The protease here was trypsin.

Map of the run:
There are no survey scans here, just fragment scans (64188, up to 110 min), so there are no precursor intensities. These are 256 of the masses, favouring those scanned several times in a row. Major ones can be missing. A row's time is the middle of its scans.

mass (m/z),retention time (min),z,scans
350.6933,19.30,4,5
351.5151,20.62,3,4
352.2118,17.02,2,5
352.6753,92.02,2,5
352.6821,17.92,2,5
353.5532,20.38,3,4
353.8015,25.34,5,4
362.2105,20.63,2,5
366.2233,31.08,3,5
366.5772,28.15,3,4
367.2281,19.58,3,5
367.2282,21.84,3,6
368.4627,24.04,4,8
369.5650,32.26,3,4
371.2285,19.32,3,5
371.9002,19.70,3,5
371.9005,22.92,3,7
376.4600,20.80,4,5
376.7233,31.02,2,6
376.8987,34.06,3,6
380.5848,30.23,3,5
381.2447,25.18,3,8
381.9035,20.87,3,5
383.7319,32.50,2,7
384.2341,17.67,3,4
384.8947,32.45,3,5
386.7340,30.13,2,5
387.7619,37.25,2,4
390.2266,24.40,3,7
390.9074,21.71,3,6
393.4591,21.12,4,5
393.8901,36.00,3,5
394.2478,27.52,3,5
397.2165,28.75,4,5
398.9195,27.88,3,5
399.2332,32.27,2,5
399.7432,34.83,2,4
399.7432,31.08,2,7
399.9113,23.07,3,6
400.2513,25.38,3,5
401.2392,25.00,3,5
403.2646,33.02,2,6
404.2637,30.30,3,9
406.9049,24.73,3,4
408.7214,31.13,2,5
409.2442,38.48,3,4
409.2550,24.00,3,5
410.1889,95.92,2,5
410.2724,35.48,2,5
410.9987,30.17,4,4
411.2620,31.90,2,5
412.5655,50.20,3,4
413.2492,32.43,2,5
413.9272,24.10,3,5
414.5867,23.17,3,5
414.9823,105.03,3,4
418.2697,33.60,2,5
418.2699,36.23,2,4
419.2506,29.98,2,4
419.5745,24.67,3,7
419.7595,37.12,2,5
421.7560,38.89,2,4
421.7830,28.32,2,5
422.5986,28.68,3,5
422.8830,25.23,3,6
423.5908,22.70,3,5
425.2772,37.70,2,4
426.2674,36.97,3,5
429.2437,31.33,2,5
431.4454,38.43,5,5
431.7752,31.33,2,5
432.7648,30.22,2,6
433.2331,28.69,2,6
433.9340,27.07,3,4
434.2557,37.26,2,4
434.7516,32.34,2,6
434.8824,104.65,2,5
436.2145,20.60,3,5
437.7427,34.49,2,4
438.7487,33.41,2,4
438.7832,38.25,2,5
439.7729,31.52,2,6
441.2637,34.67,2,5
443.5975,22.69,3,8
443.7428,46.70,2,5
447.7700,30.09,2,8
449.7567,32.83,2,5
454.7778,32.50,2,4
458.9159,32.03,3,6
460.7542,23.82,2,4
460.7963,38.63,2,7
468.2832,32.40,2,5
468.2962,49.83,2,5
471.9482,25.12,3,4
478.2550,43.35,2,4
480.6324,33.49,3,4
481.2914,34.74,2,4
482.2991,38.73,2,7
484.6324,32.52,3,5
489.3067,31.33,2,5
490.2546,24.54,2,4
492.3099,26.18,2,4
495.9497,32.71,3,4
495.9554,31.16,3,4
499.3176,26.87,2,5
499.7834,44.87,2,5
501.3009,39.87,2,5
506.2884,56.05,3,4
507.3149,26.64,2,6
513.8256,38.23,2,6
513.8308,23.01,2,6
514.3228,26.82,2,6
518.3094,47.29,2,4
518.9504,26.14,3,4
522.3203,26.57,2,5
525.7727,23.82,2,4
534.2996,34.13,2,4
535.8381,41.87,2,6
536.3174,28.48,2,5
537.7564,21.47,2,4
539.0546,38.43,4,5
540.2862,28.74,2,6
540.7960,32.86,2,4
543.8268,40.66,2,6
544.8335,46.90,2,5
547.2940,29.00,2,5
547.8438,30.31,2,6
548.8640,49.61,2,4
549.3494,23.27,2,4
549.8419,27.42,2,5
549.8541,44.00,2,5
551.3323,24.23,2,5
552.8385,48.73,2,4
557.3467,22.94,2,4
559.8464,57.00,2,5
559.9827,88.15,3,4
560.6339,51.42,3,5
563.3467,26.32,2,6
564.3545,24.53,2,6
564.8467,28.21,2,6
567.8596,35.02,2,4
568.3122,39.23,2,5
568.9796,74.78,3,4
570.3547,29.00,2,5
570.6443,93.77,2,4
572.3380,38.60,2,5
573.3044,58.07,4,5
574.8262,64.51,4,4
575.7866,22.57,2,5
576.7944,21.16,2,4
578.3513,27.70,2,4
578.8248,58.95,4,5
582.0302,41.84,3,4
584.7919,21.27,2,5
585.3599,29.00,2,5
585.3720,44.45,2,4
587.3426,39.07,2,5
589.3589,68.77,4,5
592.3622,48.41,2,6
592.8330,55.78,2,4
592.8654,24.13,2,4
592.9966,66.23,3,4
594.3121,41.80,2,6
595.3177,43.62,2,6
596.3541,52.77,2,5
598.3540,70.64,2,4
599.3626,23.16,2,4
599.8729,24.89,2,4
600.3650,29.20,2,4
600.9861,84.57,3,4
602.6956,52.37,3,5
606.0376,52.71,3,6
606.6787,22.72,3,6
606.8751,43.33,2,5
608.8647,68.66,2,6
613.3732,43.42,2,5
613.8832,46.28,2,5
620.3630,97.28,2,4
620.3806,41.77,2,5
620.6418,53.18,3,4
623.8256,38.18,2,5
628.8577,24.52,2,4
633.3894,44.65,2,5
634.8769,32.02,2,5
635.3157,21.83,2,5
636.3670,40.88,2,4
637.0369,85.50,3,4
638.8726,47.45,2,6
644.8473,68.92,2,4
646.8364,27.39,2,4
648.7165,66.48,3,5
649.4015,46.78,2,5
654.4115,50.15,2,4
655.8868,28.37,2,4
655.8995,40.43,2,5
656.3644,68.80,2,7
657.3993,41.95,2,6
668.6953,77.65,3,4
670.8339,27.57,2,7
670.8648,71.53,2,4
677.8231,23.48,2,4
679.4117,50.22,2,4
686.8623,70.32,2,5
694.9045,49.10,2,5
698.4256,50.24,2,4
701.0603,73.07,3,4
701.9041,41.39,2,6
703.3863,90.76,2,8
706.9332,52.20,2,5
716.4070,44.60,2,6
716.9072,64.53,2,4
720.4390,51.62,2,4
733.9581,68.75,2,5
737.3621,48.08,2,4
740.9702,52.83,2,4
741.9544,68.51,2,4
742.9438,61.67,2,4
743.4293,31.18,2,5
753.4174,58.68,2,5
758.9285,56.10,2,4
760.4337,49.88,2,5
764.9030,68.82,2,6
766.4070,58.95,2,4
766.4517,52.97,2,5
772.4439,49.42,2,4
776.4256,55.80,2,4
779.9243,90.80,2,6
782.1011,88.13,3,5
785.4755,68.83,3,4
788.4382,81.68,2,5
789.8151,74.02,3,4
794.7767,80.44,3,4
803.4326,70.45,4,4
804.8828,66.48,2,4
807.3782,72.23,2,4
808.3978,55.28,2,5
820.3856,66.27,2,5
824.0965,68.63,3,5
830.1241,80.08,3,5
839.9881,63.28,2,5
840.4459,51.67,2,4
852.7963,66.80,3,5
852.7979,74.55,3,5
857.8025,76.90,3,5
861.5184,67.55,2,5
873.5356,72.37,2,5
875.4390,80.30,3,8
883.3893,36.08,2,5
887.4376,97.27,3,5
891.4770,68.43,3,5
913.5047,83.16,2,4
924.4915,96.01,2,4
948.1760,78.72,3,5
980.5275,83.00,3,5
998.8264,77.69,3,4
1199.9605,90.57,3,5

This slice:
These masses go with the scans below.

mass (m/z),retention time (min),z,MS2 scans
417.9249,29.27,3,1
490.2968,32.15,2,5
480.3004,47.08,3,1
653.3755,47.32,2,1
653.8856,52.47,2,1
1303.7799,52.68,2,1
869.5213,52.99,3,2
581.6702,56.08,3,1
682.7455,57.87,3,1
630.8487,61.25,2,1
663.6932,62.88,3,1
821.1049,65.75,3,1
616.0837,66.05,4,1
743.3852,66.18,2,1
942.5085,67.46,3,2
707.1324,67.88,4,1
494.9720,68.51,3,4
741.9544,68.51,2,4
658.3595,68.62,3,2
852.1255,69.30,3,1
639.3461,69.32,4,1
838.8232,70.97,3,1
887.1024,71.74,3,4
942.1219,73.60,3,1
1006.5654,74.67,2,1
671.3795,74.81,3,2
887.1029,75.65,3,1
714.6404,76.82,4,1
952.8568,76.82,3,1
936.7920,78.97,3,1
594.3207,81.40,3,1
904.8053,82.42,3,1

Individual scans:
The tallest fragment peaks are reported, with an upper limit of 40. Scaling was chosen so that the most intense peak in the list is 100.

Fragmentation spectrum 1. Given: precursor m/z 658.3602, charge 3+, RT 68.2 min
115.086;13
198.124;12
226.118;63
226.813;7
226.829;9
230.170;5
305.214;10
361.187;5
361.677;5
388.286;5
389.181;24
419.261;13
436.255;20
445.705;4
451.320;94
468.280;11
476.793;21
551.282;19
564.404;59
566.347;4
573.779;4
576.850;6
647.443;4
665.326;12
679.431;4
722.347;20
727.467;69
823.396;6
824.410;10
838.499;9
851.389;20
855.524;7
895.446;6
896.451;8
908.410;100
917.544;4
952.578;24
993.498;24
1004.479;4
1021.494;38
Interpretation: [TMTpro]-MDNGEGLPQYIK[TMTpro] [0.99]
Explained peaks:
mz,ion
908.41,b6
451.32,y1
727.47,y3
226.12,int(PQ)
564.40,y2
1021.49,b7
389.18,int(PQY)
952.58,y5
993.50,a7
476.79,y5++
722.35,b4
851.39,b5
436.26,b1
551.28,b2
665.33,b3
198.12,int(PQ-CO)
468.28,y5-NH3++
305.21,tag ion
838.50,y4-NH3
855.52,y4
823.40,a5

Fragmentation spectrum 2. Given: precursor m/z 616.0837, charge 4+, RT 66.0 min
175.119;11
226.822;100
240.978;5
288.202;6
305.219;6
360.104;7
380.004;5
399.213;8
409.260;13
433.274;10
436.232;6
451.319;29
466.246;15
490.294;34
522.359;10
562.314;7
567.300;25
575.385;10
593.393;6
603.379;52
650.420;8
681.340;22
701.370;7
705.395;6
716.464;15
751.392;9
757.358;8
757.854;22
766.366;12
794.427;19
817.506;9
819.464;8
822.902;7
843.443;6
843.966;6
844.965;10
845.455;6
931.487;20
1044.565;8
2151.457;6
Interpretation: [TMTpro]-QGLITLQDDELHINPAHSR [0.99]
Explained peaks:
mz,ion
603.38,b3
490.29,b2
567.30,y5
681.34,y6
757.85,y13-NH3++
931.49,y8
794.43,y7
466.25,y8++
716.46,b4
766.37,y13++
175.12,y1
433.27,b1
575.39,a3
817.51,b5
399.21,y3
757.36,y13-H2O++
1044.57,y9
360.10,int(DDE)
822.90,y14++

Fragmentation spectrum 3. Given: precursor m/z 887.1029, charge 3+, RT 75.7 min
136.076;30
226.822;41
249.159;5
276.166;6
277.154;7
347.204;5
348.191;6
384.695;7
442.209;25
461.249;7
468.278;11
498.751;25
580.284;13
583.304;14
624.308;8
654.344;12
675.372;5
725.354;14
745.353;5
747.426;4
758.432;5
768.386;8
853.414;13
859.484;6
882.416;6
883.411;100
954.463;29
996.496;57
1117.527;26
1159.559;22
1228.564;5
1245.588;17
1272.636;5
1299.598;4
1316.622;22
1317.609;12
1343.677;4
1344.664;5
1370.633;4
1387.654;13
Interpretation: [TMTpro]-YDANN[Deamidated]IYLAAQYTQTYNATR [0.99]
Explained peaks:
mz,ion
883.41,b5
996.50,b6
136.08,Imm-Y
954.46,y8
1117.53,y9
1159.56,b7
1316.62,y11
1245.59,y10
725.35,y6
583.30,b2
853.41,y7
1387.65,y12
654.34,b3
468.28,b1
768.39,b4
624.31,y5
277.15,int(IY)
461.25,y4
276.17,y2
348.19,int(YLA)
249.16,int(IY-CO)
1228.56,y10-NH3
1272.64,b8
347.20,y3
1343.68,b9
1370.63,y12-NH3
1299.60,y11-NH3

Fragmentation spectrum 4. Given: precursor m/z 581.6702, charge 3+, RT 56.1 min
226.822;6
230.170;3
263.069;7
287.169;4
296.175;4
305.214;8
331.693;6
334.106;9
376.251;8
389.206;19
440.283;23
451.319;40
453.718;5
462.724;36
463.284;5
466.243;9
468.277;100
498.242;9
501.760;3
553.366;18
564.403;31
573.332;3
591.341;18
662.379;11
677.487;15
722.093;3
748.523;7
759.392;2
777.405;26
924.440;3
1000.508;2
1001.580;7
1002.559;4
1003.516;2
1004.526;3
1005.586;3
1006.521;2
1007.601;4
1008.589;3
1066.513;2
Interpretation: [TMTpro]-ASQADM[Oxidation]AALIK[TMTpro] [0.99]
Explained peaks:
mz,ion
451.32,y1
564.40,y2
777.41,b5
591.34,b3
677.49,y3
662.38,b4
334.11,int(ADM[Oxidation])
305.21,tag ion
376.25,b1
748.52,y4
463.28,b2
573.33,b3-H2O
924.44,b6
1066.51,b8
759.39,b5-H2O

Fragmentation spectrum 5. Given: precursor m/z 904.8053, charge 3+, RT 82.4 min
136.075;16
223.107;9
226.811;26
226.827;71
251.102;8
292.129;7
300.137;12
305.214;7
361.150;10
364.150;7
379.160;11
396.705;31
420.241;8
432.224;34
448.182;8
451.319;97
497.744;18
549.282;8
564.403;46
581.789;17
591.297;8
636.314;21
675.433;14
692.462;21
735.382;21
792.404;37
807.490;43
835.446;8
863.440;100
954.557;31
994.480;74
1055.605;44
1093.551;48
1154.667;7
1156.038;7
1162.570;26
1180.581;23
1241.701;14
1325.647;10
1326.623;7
Interpretation: [TMTpro]-DESVGAMVSYQSVTFDQLK[TMTpro] [0.99]
Explained peaks:
mz,ion
863.44,b6
451.32,y1
994.48,b7
1093.55,b8
564.40,y2
1055.61,y6
807.49,y4
792.40,b5
954.56,y5
1162.57,b9-H2O
1180.58,b9
735.38,b4
636.31,b3
692.46,y3
136.08,Imm-Y
1241.70,y8
675.43,y3-NH3
379.16,int(SYQ)
361.15,int(SYQ-H2O)
223.11,int(SY-CO)
549.28,b2
420.24,b1
835.45,a6
251.10,int(SY)
364.15,int(TFD)
1154.67,y7
305.21,tag ion
292.13,int(YQ)

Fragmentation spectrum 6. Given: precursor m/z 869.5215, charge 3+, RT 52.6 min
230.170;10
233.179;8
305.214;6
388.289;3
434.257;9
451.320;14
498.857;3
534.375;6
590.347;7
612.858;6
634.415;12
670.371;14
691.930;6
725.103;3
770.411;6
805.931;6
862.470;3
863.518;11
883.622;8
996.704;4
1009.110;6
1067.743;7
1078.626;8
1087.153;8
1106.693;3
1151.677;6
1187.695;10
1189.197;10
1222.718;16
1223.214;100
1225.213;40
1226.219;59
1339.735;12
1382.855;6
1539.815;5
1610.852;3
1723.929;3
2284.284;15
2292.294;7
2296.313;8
Interpretation: [TMTpro]-EGVSK[TMTpro]DDAEALK[TMTpro]K[TMTpro] [0.99]
Explained peaks:
mz,ion
670.37,b7++
451.32,y1
1339.74,b7
634.42,y6++
863.52,precursor-H2O+++
434.26,b1
1078.63,b12++
883.62,y2
1087.15,y12++
1067.74,y4
590.35,b3
1009.11,y10++
770.41,b9++
534.38,y4++
305.21,tag ion
1382.86,y7
612.86,b6++
691.93,y7++
805.93,b10++
1539.82,b9
996.70,y3
862.47,b11++
1723.93,b11
725.10,y12+++
1610.85,b10
498.86,y3++

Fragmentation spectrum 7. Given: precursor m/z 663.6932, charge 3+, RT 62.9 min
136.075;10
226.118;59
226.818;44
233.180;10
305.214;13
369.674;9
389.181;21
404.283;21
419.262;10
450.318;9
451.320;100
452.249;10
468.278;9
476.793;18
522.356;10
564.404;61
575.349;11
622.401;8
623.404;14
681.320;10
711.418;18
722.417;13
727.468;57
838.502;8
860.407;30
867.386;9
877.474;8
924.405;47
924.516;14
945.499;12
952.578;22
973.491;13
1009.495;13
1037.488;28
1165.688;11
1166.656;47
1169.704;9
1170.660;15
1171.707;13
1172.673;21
Against scan 1, this peptide measures about 16.00 Da heavier. Shared peaks include that scan's y1, y2, y3, y5 and y5++. Moved by the same mass: scan 1's b1 to 452.25, b3 to 681.32, b5 to 867.39, b6 to 924.41, b7 to 1037.49.
Interpretation: [TMTpro]-M[Oxidation]DNGEGLPQYIK[TMTpro] [0.99]
Explained peaks:
mz,ion
451.32,y1
564.40,y2
226.12,int(PQ)
727.47,y3
924.41,b6
860.41,b6-CH4SO
1037.49,b7
952.58,y5
389.18,int(PQY)
476.79,y5++
1009.50,a7
973.49,b7-CH4SO
305.21,tag ion
452.25,b1
136.08,Imm-Y
681.32,b3
867.39,b5
468.28,y5-NH3++
838.50,y4-NH3

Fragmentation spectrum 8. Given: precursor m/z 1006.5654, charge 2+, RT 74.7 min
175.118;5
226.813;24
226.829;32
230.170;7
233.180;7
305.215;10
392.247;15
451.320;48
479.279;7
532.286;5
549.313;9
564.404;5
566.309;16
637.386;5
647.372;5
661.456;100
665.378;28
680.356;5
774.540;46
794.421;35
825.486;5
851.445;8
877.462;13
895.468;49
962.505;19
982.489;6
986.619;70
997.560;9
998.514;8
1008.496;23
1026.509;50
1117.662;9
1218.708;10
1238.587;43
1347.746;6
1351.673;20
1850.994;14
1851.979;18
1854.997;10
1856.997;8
Interpretation: [TMTpro]-SSSVETMPDLPLK[TMTpro] [0.99]
Explained peaks:
mz,ion
661.46,y3
986.62,y6
1026.51,b7
895.47,b6
451.32,y1
774.54,y4
1238.59,b9
794.42,b5
665.38,b4
1008.50,b7-H2O
1351.67,b10
566.31,b3
392.25,b1
877.46,b6-H2O
305.22,tag ion
1218.71,y8
997.56,precursor-H2O++
1117.66,y7
998.51,a7
479.28,b2
1347.75,y9
637.39,a4
564.40,y2
647.37,b4-H2O

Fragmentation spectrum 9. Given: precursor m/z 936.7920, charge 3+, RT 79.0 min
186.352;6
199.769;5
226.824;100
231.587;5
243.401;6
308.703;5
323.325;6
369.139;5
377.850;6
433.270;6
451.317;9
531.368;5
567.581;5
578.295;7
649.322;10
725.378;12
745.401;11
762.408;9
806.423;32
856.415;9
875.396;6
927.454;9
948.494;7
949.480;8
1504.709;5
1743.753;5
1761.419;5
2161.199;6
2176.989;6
Interpretation: [TMTpro]-GAYEMAYSQQENALWLATSQSR [0.90]
Explained peaks:
mz,ion
725.38,b4
649.32,y6
856.42,b5
762.41,y7
927.45,b6
948.49,y8
578.30,y5
433.27,b2

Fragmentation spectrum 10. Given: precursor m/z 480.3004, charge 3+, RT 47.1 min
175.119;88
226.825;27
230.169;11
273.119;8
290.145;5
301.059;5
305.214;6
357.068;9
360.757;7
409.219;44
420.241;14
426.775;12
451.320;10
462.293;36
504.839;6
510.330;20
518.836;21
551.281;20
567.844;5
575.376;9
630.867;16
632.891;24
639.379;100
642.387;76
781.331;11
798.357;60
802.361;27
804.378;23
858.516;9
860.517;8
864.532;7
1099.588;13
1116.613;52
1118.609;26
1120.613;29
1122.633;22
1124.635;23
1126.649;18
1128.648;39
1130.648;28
Interpretation: [TMTpro]-DK[TMTpro]AILDR [0.99]
Explained peaks:
mz,ion
175.12,y1
462.29,b3++
632.89,b6++
518.84,b4++
510.33,y6++
420.24,b1
426.78,b2++
575.38,b5++
273.12,y2-NH3
305.21,tag ion
290.15,y2

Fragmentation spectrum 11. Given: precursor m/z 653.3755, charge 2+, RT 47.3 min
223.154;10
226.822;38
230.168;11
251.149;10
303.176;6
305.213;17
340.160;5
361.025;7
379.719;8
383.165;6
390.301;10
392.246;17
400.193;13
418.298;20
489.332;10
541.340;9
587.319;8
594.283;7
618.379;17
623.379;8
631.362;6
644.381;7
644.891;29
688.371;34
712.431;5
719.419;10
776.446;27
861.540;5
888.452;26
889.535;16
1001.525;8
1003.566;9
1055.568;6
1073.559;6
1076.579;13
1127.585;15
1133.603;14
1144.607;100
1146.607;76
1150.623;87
Interpretation: [TMTpro]-LAETGLNQR [0.99]
Explained peaks:
mz,ion
688.37,y6
776.45,b5
888.45,y8
418.30,b1
618.38,b3
305.21,tag ion
889.54,b6
400.19,y3-NH3
489.33,b2
390.30,a1
719.42,b4
1003.57,b7
587.32,y5
644.38,precursor-H2O++
303.18,y2

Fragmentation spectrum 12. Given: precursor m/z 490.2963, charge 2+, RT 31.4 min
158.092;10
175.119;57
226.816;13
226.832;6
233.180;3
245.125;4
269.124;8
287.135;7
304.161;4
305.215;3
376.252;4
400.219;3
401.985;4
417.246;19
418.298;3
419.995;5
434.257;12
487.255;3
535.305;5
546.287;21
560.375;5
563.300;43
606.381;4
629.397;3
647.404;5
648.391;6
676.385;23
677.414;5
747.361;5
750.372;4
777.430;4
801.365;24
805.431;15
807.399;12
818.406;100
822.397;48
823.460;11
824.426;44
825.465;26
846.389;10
Interpretation: [TMTpro]-AIASASR [0.30] or [TMTpro]-ALASASR [0.05]
The I/L forms fit the peaks equally well.
Explained peaks, taking the likeliest candidate:
mz,ion
175.12,y1
158.09,y1-NH3
560.38,b3
647.40,b4
245.13,y2-NH3
376.25,b1
305.22,tag ion
629.40,b4-H2O

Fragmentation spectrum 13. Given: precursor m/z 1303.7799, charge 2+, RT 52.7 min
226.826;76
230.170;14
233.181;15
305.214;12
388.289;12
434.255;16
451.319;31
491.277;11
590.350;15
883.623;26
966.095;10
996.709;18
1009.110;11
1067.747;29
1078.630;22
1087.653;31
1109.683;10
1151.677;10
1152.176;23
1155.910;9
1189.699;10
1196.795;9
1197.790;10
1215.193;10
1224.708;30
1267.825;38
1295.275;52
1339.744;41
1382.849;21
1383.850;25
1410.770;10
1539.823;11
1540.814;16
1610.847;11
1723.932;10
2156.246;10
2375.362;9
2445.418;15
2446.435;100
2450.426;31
The same neutral mass as scan 6, at another charge and at about the same time. The peaks in common include scan 6's b11, b12++, y1, y2, y3, y4, y7 and y10++.
Interpretation: [TMTpro]-EGVSK[TMTpro]DDAEALK[TMTpro]K[TMTpro] [0.99]
Explained peaks:
mz,ion
1295.28,precursor-NH3++
1339.74,b7
1267.83,y6
451.32,y1
1224.71,b6
1067.75,y4
883.62,y2
1383.85,y7 iso1
1078.63,b12++
1382.85,y7
996.71,y3
1540.81,b9 iso1
434.26,b1
590.35,b3
305.21,tag ion
491.28,b2
1539.82,b9
1610.85,b10
1009.11,y10++
1723.93,b11
1109.68,b5
1410.77,b8
1197.79,y5 iso1
2156.25,b12
1196.80,y5

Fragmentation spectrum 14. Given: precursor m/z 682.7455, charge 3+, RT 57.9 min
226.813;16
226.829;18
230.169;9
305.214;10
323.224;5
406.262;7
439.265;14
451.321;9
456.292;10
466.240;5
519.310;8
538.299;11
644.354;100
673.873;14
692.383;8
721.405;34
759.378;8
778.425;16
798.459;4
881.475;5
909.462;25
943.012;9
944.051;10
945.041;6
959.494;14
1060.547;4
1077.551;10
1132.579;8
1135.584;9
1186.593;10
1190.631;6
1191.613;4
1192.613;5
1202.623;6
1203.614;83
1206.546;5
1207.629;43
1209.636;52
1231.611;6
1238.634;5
Interpretation: unassigned

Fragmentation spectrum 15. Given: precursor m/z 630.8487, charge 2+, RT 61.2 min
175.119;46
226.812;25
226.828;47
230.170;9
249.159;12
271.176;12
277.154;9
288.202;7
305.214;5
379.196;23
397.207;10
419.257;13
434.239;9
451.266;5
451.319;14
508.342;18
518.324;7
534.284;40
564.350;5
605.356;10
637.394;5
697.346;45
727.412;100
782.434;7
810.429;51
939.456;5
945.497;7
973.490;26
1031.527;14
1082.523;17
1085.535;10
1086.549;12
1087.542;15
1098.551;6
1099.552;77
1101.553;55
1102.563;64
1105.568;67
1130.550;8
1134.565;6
Interpretation: [TMTpro]-NDYLYLR [0.99]
Explained peaks:
mz,ion
727.41,y5
810.43,b4
175.12,y1
697.35,b3
534.28,b2
973.49,b5
419.26,b1
271.18,y2-NH3
434.24,y3-NH3
288.20,y2
782.43,a4
945.50,a5
564.35,y4
451.27,y3
305.21,tag ion

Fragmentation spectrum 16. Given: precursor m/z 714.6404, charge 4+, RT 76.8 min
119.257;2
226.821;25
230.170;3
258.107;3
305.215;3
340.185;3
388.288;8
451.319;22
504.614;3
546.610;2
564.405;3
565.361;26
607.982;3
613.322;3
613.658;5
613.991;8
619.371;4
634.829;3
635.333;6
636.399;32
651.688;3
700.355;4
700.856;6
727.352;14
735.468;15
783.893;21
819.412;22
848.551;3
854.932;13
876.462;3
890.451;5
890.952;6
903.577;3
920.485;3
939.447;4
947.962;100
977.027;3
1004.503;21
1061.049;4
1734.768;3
Interpretation: [TMTpro]-SASNENFRDQLAAADIIVANK[TMTpro] [0.99]
Explained peaks:
mz,ion
947.96,b15++
636.40,y3
565.36,y2
819.41,b12++
451.32,y1
1004.50,b16++
783.89,b11++
735.47,y4
727.35,b10++
854.93,b13++
890.95,b14++ iso1
890.45,b14++
1061.05,b17++
939.45,b15-NH3++
619.37,y3-NH3
258.11,int(AAD)
848.55,y5
305.22,tag ion

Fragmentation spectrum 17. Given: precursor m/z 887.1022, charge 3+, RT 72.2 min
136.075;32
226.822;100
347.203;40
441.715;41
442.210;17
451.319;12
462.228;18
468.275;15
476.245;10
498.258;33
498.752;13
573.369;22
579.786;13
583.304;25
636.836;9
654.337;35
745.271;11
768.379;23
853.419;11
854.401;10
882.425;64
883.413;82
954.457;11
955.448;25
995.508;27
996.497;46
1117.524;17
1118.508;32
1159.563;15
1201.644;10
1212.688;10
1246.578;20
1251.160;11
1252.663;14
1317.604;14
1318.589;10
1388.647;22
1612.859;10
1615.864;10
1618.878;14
The same precursor as scan 3, but 3 min earlier. A modification may sit on another residue here, which would move the fragments between the two sites. Shared peaks include that scan's b1, b2, b3, b4 and y3.
Interpretation: [TMTpro]-YDANNIYLAAQYTQTYN[Deamidated]ATR [0.98]
Explained peaks:
mz,ion
882.43,b5
347.20,y3
654.34,b3
1118.51,y9
136.08,Imm-Y
995.51,b6
583.30,b2
955.45,y8
768.38,b4
1388.65,y12
1246.58,y10
462.23,y4
468.28,b1
1317.60,y11
854.40,y7

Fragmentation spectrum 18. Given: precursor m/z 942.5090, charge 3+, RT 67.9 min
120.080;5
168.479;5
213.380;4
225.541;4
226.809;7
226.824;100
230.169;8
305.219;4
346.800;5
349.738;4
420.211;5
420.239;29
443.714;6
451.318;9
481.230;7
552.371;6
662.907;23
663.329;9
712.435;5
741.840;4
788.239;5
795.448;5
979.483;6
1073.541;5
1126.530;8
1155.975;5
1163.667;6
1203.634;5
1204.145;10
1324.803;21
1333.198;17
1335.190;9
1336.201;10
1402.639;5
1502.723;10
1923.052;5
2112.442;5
Interpretation: [TMTpro]-N[Deamidated]GGEATSGFFEVPK[TMTpro]NETK[TMTpro] [0.99]
Explained peaks:
mz,ion
420.24,b1
662.91,y6++
1324.80,y6
1204.15,y17++ iso1
451.32,y1
663.33,b4
1126.53,b9
552.37,y2
795.45,y4
1402.64,b11
712.44,y7++
1203.63,y17++
120.08,Imm-F

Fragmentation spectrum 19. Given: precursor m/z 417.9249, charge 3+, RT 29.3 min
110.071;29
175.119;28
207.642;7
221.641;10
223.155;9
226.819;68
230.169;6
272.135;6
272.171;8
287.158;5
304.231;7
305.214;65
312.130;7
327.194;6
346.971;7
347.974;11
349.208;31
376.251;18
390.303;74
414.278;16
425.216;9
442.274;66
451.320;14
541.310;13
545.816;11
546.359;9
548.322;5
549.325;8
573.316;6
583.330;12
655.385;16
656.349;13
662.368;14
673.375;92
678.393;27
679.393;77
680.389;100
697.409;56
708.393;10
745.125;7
Interpretation: [TMTpro]-HIPTARPR [0.90]
Explained peaks:
mz,ion
680.39,y6-NH3
679.39,y6-H2O
442.27,b1
305.21,tag ion
697.41,y6
349.21,y6++
110.07,Imm-H
175.12,y1
414.28,a1
583.33,y5-NH3
221.64,b1++
272.17,y2

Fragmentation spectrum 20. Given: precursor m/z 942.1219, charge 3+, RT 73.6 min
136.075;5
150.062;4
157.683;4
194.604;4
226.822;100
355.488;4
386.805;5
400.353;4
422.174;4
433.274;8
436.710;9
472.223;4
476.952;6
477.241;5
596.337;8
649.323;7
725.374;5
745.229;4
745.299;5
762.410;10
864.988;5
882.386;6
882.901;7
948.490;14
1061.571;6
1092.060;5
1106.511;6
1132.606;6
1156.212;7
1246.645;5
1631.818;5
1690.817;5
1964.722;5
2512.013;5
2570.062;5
Relative to scan 9, this peptide measures about 15.99 Da heavier. The peaks in common include that scan's b2, b4, y6, y7 and y8.
Interpretation: [TMTpro]-GAYEM[Oxidation]AYSQQENALWLATSQSR [0.99]
Explained peaks:
mz,ion
948.49,y8
762.41,y7
433.27,b2
596.34,b3
649.32,y6
1132.61,y10
1106.51,b7
1061.57,y9
1246.65,y11
136.08,Imm-Y
725.37,b4
1631.82,y14
477.24,y4

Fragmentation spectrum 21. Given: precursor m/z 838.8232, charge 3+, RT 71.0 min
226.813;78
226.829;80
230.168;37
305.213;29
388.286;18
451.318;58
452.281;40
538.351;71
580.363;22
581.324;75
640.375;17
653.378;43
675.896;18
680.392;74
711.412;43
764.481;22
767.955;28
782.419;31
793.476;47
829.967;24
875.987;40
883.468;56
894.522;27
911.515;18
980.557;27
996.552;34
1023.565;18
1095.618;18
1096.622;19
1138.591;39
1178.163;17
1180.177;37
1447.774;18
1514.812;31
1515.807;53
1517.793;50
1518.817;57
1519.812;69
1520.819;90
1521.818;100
Interpretation: [TMTpro]-EDK[TMTpro]LQGAALTDALEK[TMTpro] [0.99]
Explained peaks:
mz,ion
451.32,y1
711.41,b8++
875.99,b11++
305.21,tag ion
767.96,b9++
980.56,y6
764.48,y4
580.36,y2
1023.57,b14-H2O++
911.52,b12++
675.90,b7++
640.38,b6++
Probably co-isolated: [TMTpro]-FEVLTEDSK[TMTpro] (2+, m/z 838.47): y2 538.35, b2 581.32, y3 653.38, b3 680.39, y4 782.42, b4 793.48, y5 883.47, b5 894.52, y6 996.55, y7 1095.62, b7 1138.59

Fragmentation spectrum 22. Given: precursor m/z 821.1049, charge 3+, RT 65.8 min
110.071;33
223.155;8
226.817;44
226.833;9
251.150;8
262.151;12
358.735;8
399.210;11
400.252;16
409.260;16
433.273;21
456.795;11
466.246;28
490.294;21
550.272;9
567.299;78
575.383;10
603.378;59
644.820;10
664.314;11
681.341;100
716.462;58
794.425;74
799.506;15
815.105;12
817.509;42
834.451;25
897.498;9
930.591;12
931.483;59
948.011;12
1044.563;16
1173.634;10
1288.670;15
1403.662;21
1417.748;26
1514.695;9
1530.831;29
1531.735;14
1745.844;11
Same neutral mass as scan 2, in a different charge state and at about the same time. Shared peaks include scan 2's b5, y3, y5, y6, y7, y8, y8++ and y9.
Interpretation: [TMTpro]-QGLITLQDDELHINPAHSR [0.99]
Explained peaks:
mz,ion
681.34,y6
567.30,y5
794.43,y7
603.38,b3
931.48,y8
716.46,b4
817.51,b5
110.07,Imm-H
1530.83,b11
466.25,y8++
1417.75,b10
834.45,b12++
433.27,b1
490.29,b2
1403.66,y12
1044.56,y9
799.51,b5-H2O
1531.74,y13
930.59,b6
262.15,y2
948.01,b14++
815.11,precursor-H2O+++
399.21,y3
1745.84,y15
664.31,y6-NH3
644.82,y11++
575.38,a3
550.27,y5-NH3
1514.70,y13-NH3
251.15,int(LH)
223.16,int(LH-CO)

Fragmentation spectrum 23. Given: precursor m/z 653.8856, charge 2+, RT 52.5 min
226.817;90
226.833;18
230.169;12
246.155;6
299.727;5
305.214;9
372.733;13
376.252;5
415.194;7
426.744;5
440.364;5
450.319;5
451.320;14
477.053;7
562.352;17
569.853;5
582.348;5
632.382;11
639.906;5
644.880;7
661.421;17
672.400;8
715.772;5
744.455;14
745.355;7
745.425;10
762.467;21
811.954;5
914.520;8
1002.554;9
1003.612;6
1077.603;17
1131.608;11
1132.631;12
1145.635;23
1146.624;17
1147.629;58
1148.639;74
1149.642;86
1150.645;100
Interpretation: [TMTpro]-GSLVTIQER [0.90]
Explained peaks:
mz,ion
762.47,b5
661.42,b4
562.35,b3
744.46,b5-H2O
745.43,y6
305.21,tag ion
644.88,precursor-H2O++
415.19,y3-NH3
1003.61,b7

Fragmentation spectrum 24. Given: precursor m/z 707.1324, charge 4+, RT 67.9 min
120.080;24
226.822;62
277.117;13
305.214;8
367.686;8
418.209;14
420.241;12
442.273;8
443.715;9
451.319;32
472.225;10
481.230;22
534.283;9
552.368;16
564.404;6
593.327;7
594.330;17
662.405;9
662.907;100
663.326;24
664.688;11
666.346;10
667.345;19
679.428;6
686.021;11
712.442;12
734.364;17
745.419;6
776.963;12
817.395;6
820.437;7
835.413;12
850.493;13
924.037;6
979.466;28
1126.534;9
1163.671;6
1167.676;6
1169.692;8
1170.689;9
Same neutral mass as scan 18, in a different charge state and at about the same time. The peaks in common include that scan's b1, b4, b9, y1, y2, y6++ and y7++.
Interpretation: [TMTpro]-N[Deamidated]GGEATSGFFEVPK[TMTpro]NETK[TMTpro] [0.99]
Explained peaks:
mz,ion
662.91,y6++
451.32,y1
979.47,b8
663.33,b4
120.08,Imm-F
734.36,b5
552.37,y2
850.49,y9++
277.12,int(FE)
712.44,y7++
835.41,b6
776.96,y8++
420.24,b1
1126.53,b9
534.28,b3
305.21,tag ion
442.27,y6+++
817.40,b6-H2O
924.04,y10++

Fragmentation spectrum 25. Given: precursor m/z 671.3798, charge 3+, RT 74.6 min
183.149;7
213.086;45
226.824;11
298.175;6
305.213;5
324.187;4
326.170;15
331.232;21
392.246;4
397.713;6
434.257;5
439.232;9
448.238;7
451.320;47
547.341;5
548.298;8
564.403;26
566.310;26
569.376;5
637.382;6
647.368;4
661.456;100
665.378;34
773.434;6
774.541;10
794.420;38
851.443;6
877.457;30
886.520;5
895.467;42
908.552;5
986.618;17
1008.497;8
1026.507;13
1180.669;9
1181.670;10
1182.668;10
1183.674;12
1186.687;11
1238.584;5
The same neutral mass as scan 8, at another charge and at about the same time. Recurring here: scan 8's b6, b7, b9, y1, y2, y3, y4 and y6.
Interpretation: [TMTpro]-SSSVETMPDLPLK[TMTpro] [0.99]
Explained peaks:
mz,ion
661.46,y3
451.32,y1
213.09,int(PD)
895.47,b6
794.42,b5
665.38,b4
877.46,b6-H2O
564.40,y2
566.31,b3
331.23,y3++
986.62,y6
326.17,int(PDL)
1026.51,b7
774.54,y4
548.30,b3-H2O
1008.50,b7-H2O
637.38,a4
1238.58,b9
305.21,tag ion
647.37,b4-H2O
392.25,b1
Probably co-isolated: [TMTpro]-ELPELPIAR (2+, m/z 671.41): b2 547.34, y5 569.38, b4 773.43, b5 886.52, y8 908.55

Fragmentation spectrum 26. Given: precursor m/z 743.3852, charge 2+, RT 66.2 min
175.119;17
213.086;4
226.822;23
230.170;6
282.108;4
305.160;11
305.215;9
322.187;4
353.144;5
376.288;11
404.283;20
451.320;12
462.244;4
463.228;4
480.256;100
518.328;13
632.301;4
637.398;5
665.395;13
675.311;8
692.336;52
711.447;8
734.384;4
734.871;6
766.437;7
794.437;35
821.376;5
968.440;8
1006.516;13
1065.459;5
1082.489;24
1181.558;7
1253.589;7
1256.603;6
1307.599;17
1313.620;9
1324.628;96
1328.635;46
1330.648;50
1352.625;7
Interpretation: [TMTpro]-VNFEPDSAFR [0.99]
Explained peaks:
mz,ion
480.26,y4
692.34,y6
794.44,b4
1082.49,y9
404.28,b1
175.12,y1
1006.52,b6
665.40,b3
518.33,b2
305.16,y2-NH3
376.29,a1
305.22,tag ion
968.44,y8
675.31,y6-NH3
766.44,a4
734.87,precursor-NH3++
821.38,y7
1065.46,y9-NH3
637.40,a3
463.23,y4-NH3
322.19,y2
213.09,int(PD)
734.38,precursor-H2O++
462.24,y4-H2O

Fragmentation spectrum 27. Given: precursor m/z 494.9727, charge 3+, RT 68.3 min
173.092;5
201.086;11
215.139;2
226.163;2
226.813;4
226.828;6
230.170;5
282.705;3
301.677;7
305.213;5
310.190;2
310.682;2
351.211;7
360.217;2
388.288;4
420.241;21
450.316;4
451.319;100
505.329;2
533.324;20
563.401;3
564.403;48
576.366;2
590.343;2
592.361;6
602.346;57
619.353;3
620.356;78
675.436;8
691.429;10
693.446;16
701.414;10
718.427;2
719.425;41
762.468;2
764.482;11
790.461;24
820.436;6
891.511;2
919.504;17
Interpretation: [TMTpro]-DLSVAELK[TMTpro] [0.99]
Explained peaks:
mz,ion
451.32,y1
620.36,b3
602.35,b3-H2O
564.40,y2
719.43,b4
790.46,b5
420.24,b1
533.32,b2
919.50,b6
693.45,y3
764.48,y4
201.09,int(AE)
701.41,b4-H2O
691.43,a4
675.44,y3-H2O
592.36,a3
173.09,int(AE-CO)
305.21,tag ion
282.71,y2++
505.33,a2
891.51,a6
762.47,a5
226.16,y1++

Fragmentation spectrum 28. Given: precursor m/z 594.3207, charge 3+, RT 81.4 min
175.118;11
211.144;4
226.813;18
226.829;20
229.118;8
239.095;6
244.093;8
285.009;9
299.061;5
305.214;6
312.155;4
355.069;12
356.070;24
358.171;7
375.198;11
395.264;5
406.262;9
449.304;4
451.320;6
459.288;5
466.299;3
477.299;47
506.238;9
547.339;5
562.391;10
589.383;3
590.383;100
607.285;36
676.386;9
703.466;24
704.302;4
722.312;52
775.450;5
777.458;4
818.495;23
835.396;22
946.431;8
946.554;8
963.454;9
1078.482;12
Interpretation: [TMTpro]-TALIDQLDTMAER [0.75]
Explained peaks:
mz,ion
590.38,b3
722.31,y6
477.30,b2
607.29,y5
703.47,b4
818.50,b5
835.40,y7
1078.48,y9
375.20,y3
175.12,y1
562.39,a3
963.45,y8
506.24,y4
406.26,b1
946.43,y8-NH3
244.09,int(DQ)
229.12,int(ID)
946.55,b6
358.17,y3-NH3
305.21,tag ion
459.29,b2-H2O
704.30,y6-H2O
449.30,a2

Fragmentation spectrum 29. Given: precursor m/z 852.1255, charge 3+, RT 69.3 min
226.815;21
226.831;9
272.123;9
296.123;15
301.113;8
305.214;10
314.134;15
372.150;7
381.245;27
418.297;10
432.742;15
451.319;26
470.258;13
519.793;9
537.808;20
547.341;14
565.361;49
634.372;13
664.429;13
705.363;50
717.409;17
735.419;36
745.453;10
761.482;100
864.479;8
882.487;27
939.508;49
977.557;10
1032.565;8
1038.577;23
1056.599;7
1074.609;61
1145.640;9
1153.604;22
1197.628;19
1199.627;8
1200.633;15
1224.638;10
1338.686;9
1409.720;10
Interpretation: [TMTpro]-LESTFGVDANAAPSEPVNK[TMTpro] [0.99]
Explained peaks:
mz,ion
761.48,y4
1074.61,y7
939.51,b6
565.36,y2
735.42,b4
381.25,y4++
882.49,b5
451.32,y1
1038.58,b7
1153.60,b8
537.81,y7++
717.41,b4-H2O
314.13,int(PSE)
296.12,int(PSE-H2O)
547.34,b2
634.37,b3
664.43,y3
1224.64,b9
418.30,b1
977.56,y6
305.21,tag ion
1409.72,b11
1338.69,b10
272.12,int(GVD)
1145.64,y8
864.48,b5-H2O
301.11,int(DAN)
1056.60,y7-H2O
372.15,int(DANA)

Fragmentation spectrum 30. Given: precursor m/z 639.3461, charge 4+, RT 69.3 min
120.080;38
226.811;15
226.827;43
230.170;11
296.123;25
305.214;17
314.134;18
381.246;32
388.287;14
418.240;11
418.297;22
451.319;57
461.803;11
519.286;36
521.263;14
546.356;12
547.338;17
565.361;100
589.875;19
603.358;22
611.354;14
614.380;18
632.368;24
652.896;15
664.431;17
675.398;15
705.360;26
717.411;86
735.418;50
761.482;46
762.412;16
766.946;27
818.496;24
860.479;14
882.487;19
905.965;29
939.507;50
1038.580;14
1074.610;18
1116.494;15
The same neutral mass as scan 29, at another charge and at about the same time. Shared peaks include scan 29's b6, b7, y1, y2, y3, y4, y4++ and y7.
Interpretation: [TMTpro]-LESTFGVDANAAPSEPVNK[TMTpro] [0.99]
Explained peaks:
mz,ion
565.36,y2
717.41,b4-H2O
451.32,y1
735.42,b4
939.51,b6
761.48,y4
120.08,Imm-F
381.25,y4++
296.12,int(PSE-H2O)
418.30,b1
882.49,b5
314.13,int(PSE)
1074.61,y7
547.34,b2
664.43,y3
305.21,tag ion
1038.58,b7

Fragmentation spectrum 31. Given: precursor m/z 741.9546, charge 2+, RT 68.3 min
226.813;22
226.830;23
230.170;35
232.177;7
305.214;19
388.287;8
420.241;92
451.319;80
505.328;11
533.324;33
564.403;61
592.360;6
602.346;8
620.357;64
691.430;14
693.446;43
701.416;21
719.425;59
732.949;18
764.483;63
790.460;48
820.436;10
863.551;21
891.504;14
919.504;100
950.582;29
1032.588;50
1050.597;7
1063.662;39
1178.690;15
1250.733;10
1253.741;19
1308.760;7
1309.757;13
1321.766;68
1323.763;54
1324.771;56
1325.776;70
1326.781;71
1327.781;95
The same neutral mass as scan 27, in a different charge state and at about the same time. Recurring here: scan 27's b3, b4, b5, b6, y1, y2, y3 and y4.
Interpretation: [TMTpro]-DLSVAELK[TMTpro] [0.99]
Explained peaks:
mz,ion
919.50,b6
420.24,b1
451.32,y1
620.36,b3
764.48,y4
564.40,y2
719.43,b4
1032.59,b7
790.46,b5
693.45,y3
1063.66,y7
533.32,b2
950.58,y6
863.55,y5
701.42,b4-H2O
305.21,tag ion
732.95,precursor-H2O++
691.43,a4
891.50,a6
505.33,a2
602.35,b3-H2O
592.36,a3

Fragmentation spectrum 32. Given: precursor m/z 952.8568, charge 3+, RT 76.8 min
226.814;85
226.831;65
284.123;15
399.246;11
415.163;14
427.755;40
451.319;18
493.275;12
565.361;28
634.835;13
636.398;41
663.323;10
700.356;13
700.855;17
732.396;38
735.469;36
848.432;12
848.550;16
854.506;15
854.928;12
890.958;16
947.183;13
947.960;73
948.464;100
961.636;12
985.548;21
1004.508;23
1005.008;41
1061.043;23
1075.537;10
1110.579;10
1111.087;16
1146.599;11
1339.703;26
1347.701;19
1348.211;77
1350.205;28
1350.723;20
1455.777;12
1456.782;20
Interpretation: [TMTpro]-SASNENFRDQLAAADIIVANK[TMTpro] selected as M+1 [0.90]
Explained peaks:
mz,ion
948.46,b15++ iso1
947.96,b15++
1005.01,b16++ iso1
636.40,y3
735.47,y4
565.36,y2
1061.04,b17++
1004.51,b16++
451.32,y1
1111.09,b18++ iso1
848.55,y5
961.64,y6
854.93,b13++
663.32,b9++
1110.58,b18++

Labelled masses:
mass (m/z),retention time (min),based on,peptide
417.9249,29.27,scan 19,[TMTpro]-HIPTARPR
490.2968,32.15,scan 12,[TMTpro]-AIASASR (only a guess)
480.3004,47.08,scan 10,[TMTpro]-DK[TMTpro]AILDR
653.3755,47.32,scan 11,[TMTpro]-LAETGLNQR
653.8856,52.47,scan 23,[TMTpro]-GSLVTIQER
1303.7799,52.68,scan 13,[TMTpro]-EGVSK[TMTpro]DDAEALK[TMTpro]K[TMTpro]
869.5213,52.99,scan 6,[TMTpro]-EGVSK[TMTpro]DDAEALK[TMTpro]K[TMTpro]
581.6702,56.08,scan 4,[TMTpro]-ASQADM[Oxidation]AALIK[TMTpro]
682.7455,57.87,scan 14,no label
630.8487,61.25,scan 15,[TMTpro]-NDYLYLR
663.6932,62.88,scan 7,[TMTpro]-M[Oxidation]DNGEGLPQYIK[TMTpro]
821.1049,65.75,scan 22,[TMTpro]-QGLITLQDDELHINPAHSR
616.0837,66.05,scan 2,[TMTpro]-QGLITLQDDELHINPAHSR
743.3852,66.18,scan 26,[TMTpro]-VNFEPDSAFR
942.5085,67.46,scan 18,[TMTpro]-N[Deamidated]GGEATSGFFEVPK[TMTpro]NETK[TMTpro]
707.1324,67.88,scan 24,[TMTpro]-N[Deamidated]GGEATSGFFEVPK[TMTpro]NETK[TMTpro]
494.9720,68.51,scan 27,[TMTpro]-DLSVAELK[TMTpro]
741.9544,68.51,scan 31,[TMTpro]-DLSVAELK[TMTpro]
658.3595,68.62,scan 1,[TMTpro]-MDNGEGLPQYIK[TMTpro]
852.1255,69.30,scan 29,[TMTpro]-LESTFGVDANAAPSEPVNK[TMTpro]
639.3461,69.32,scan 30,[TMTpro]-LESTFGVDANAAPSEPVNK[TMTpro]
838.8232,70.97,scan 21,[TMTpro]-EDK[TMTpro]LQGAALTDALEK[TMTpro]
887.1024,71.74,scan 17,[TMTpro]-YDANNIYLAAQYTQTYN[Deamidated]ATR
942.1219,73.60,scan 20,[TMTpro]-GAYEM[Oxidation]AYSQQENALWLATSQSR
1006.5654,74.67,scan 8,[TMTpro]-SSSVETMPDLPLK[TMTpro]
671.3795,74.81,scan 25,[TMTpro]-SSSVETMPDLPLK[TMTpro]
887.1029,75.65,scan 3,[TMTpro]-YDANN[Deamidated]IYLAAQYTQTYNATR
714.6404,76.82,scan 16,[TMTpro]-SASNENFRDQLAAADIIVANK[TMTpro]
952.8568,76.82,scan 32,[TMTpro]-SASNENFRDQLAAADIIVANK[TMTpro] selected as M+1
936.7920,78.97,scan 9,[TMTpro]-GAYEMAYSQQENALWLATSQSR
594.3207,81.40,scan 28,[TMTpro]-TALIDQLDTMAER (uncertain)
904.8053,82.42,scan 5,[TMTpro]-DESVGAMVSYQSVTFDQLK[TMTpro]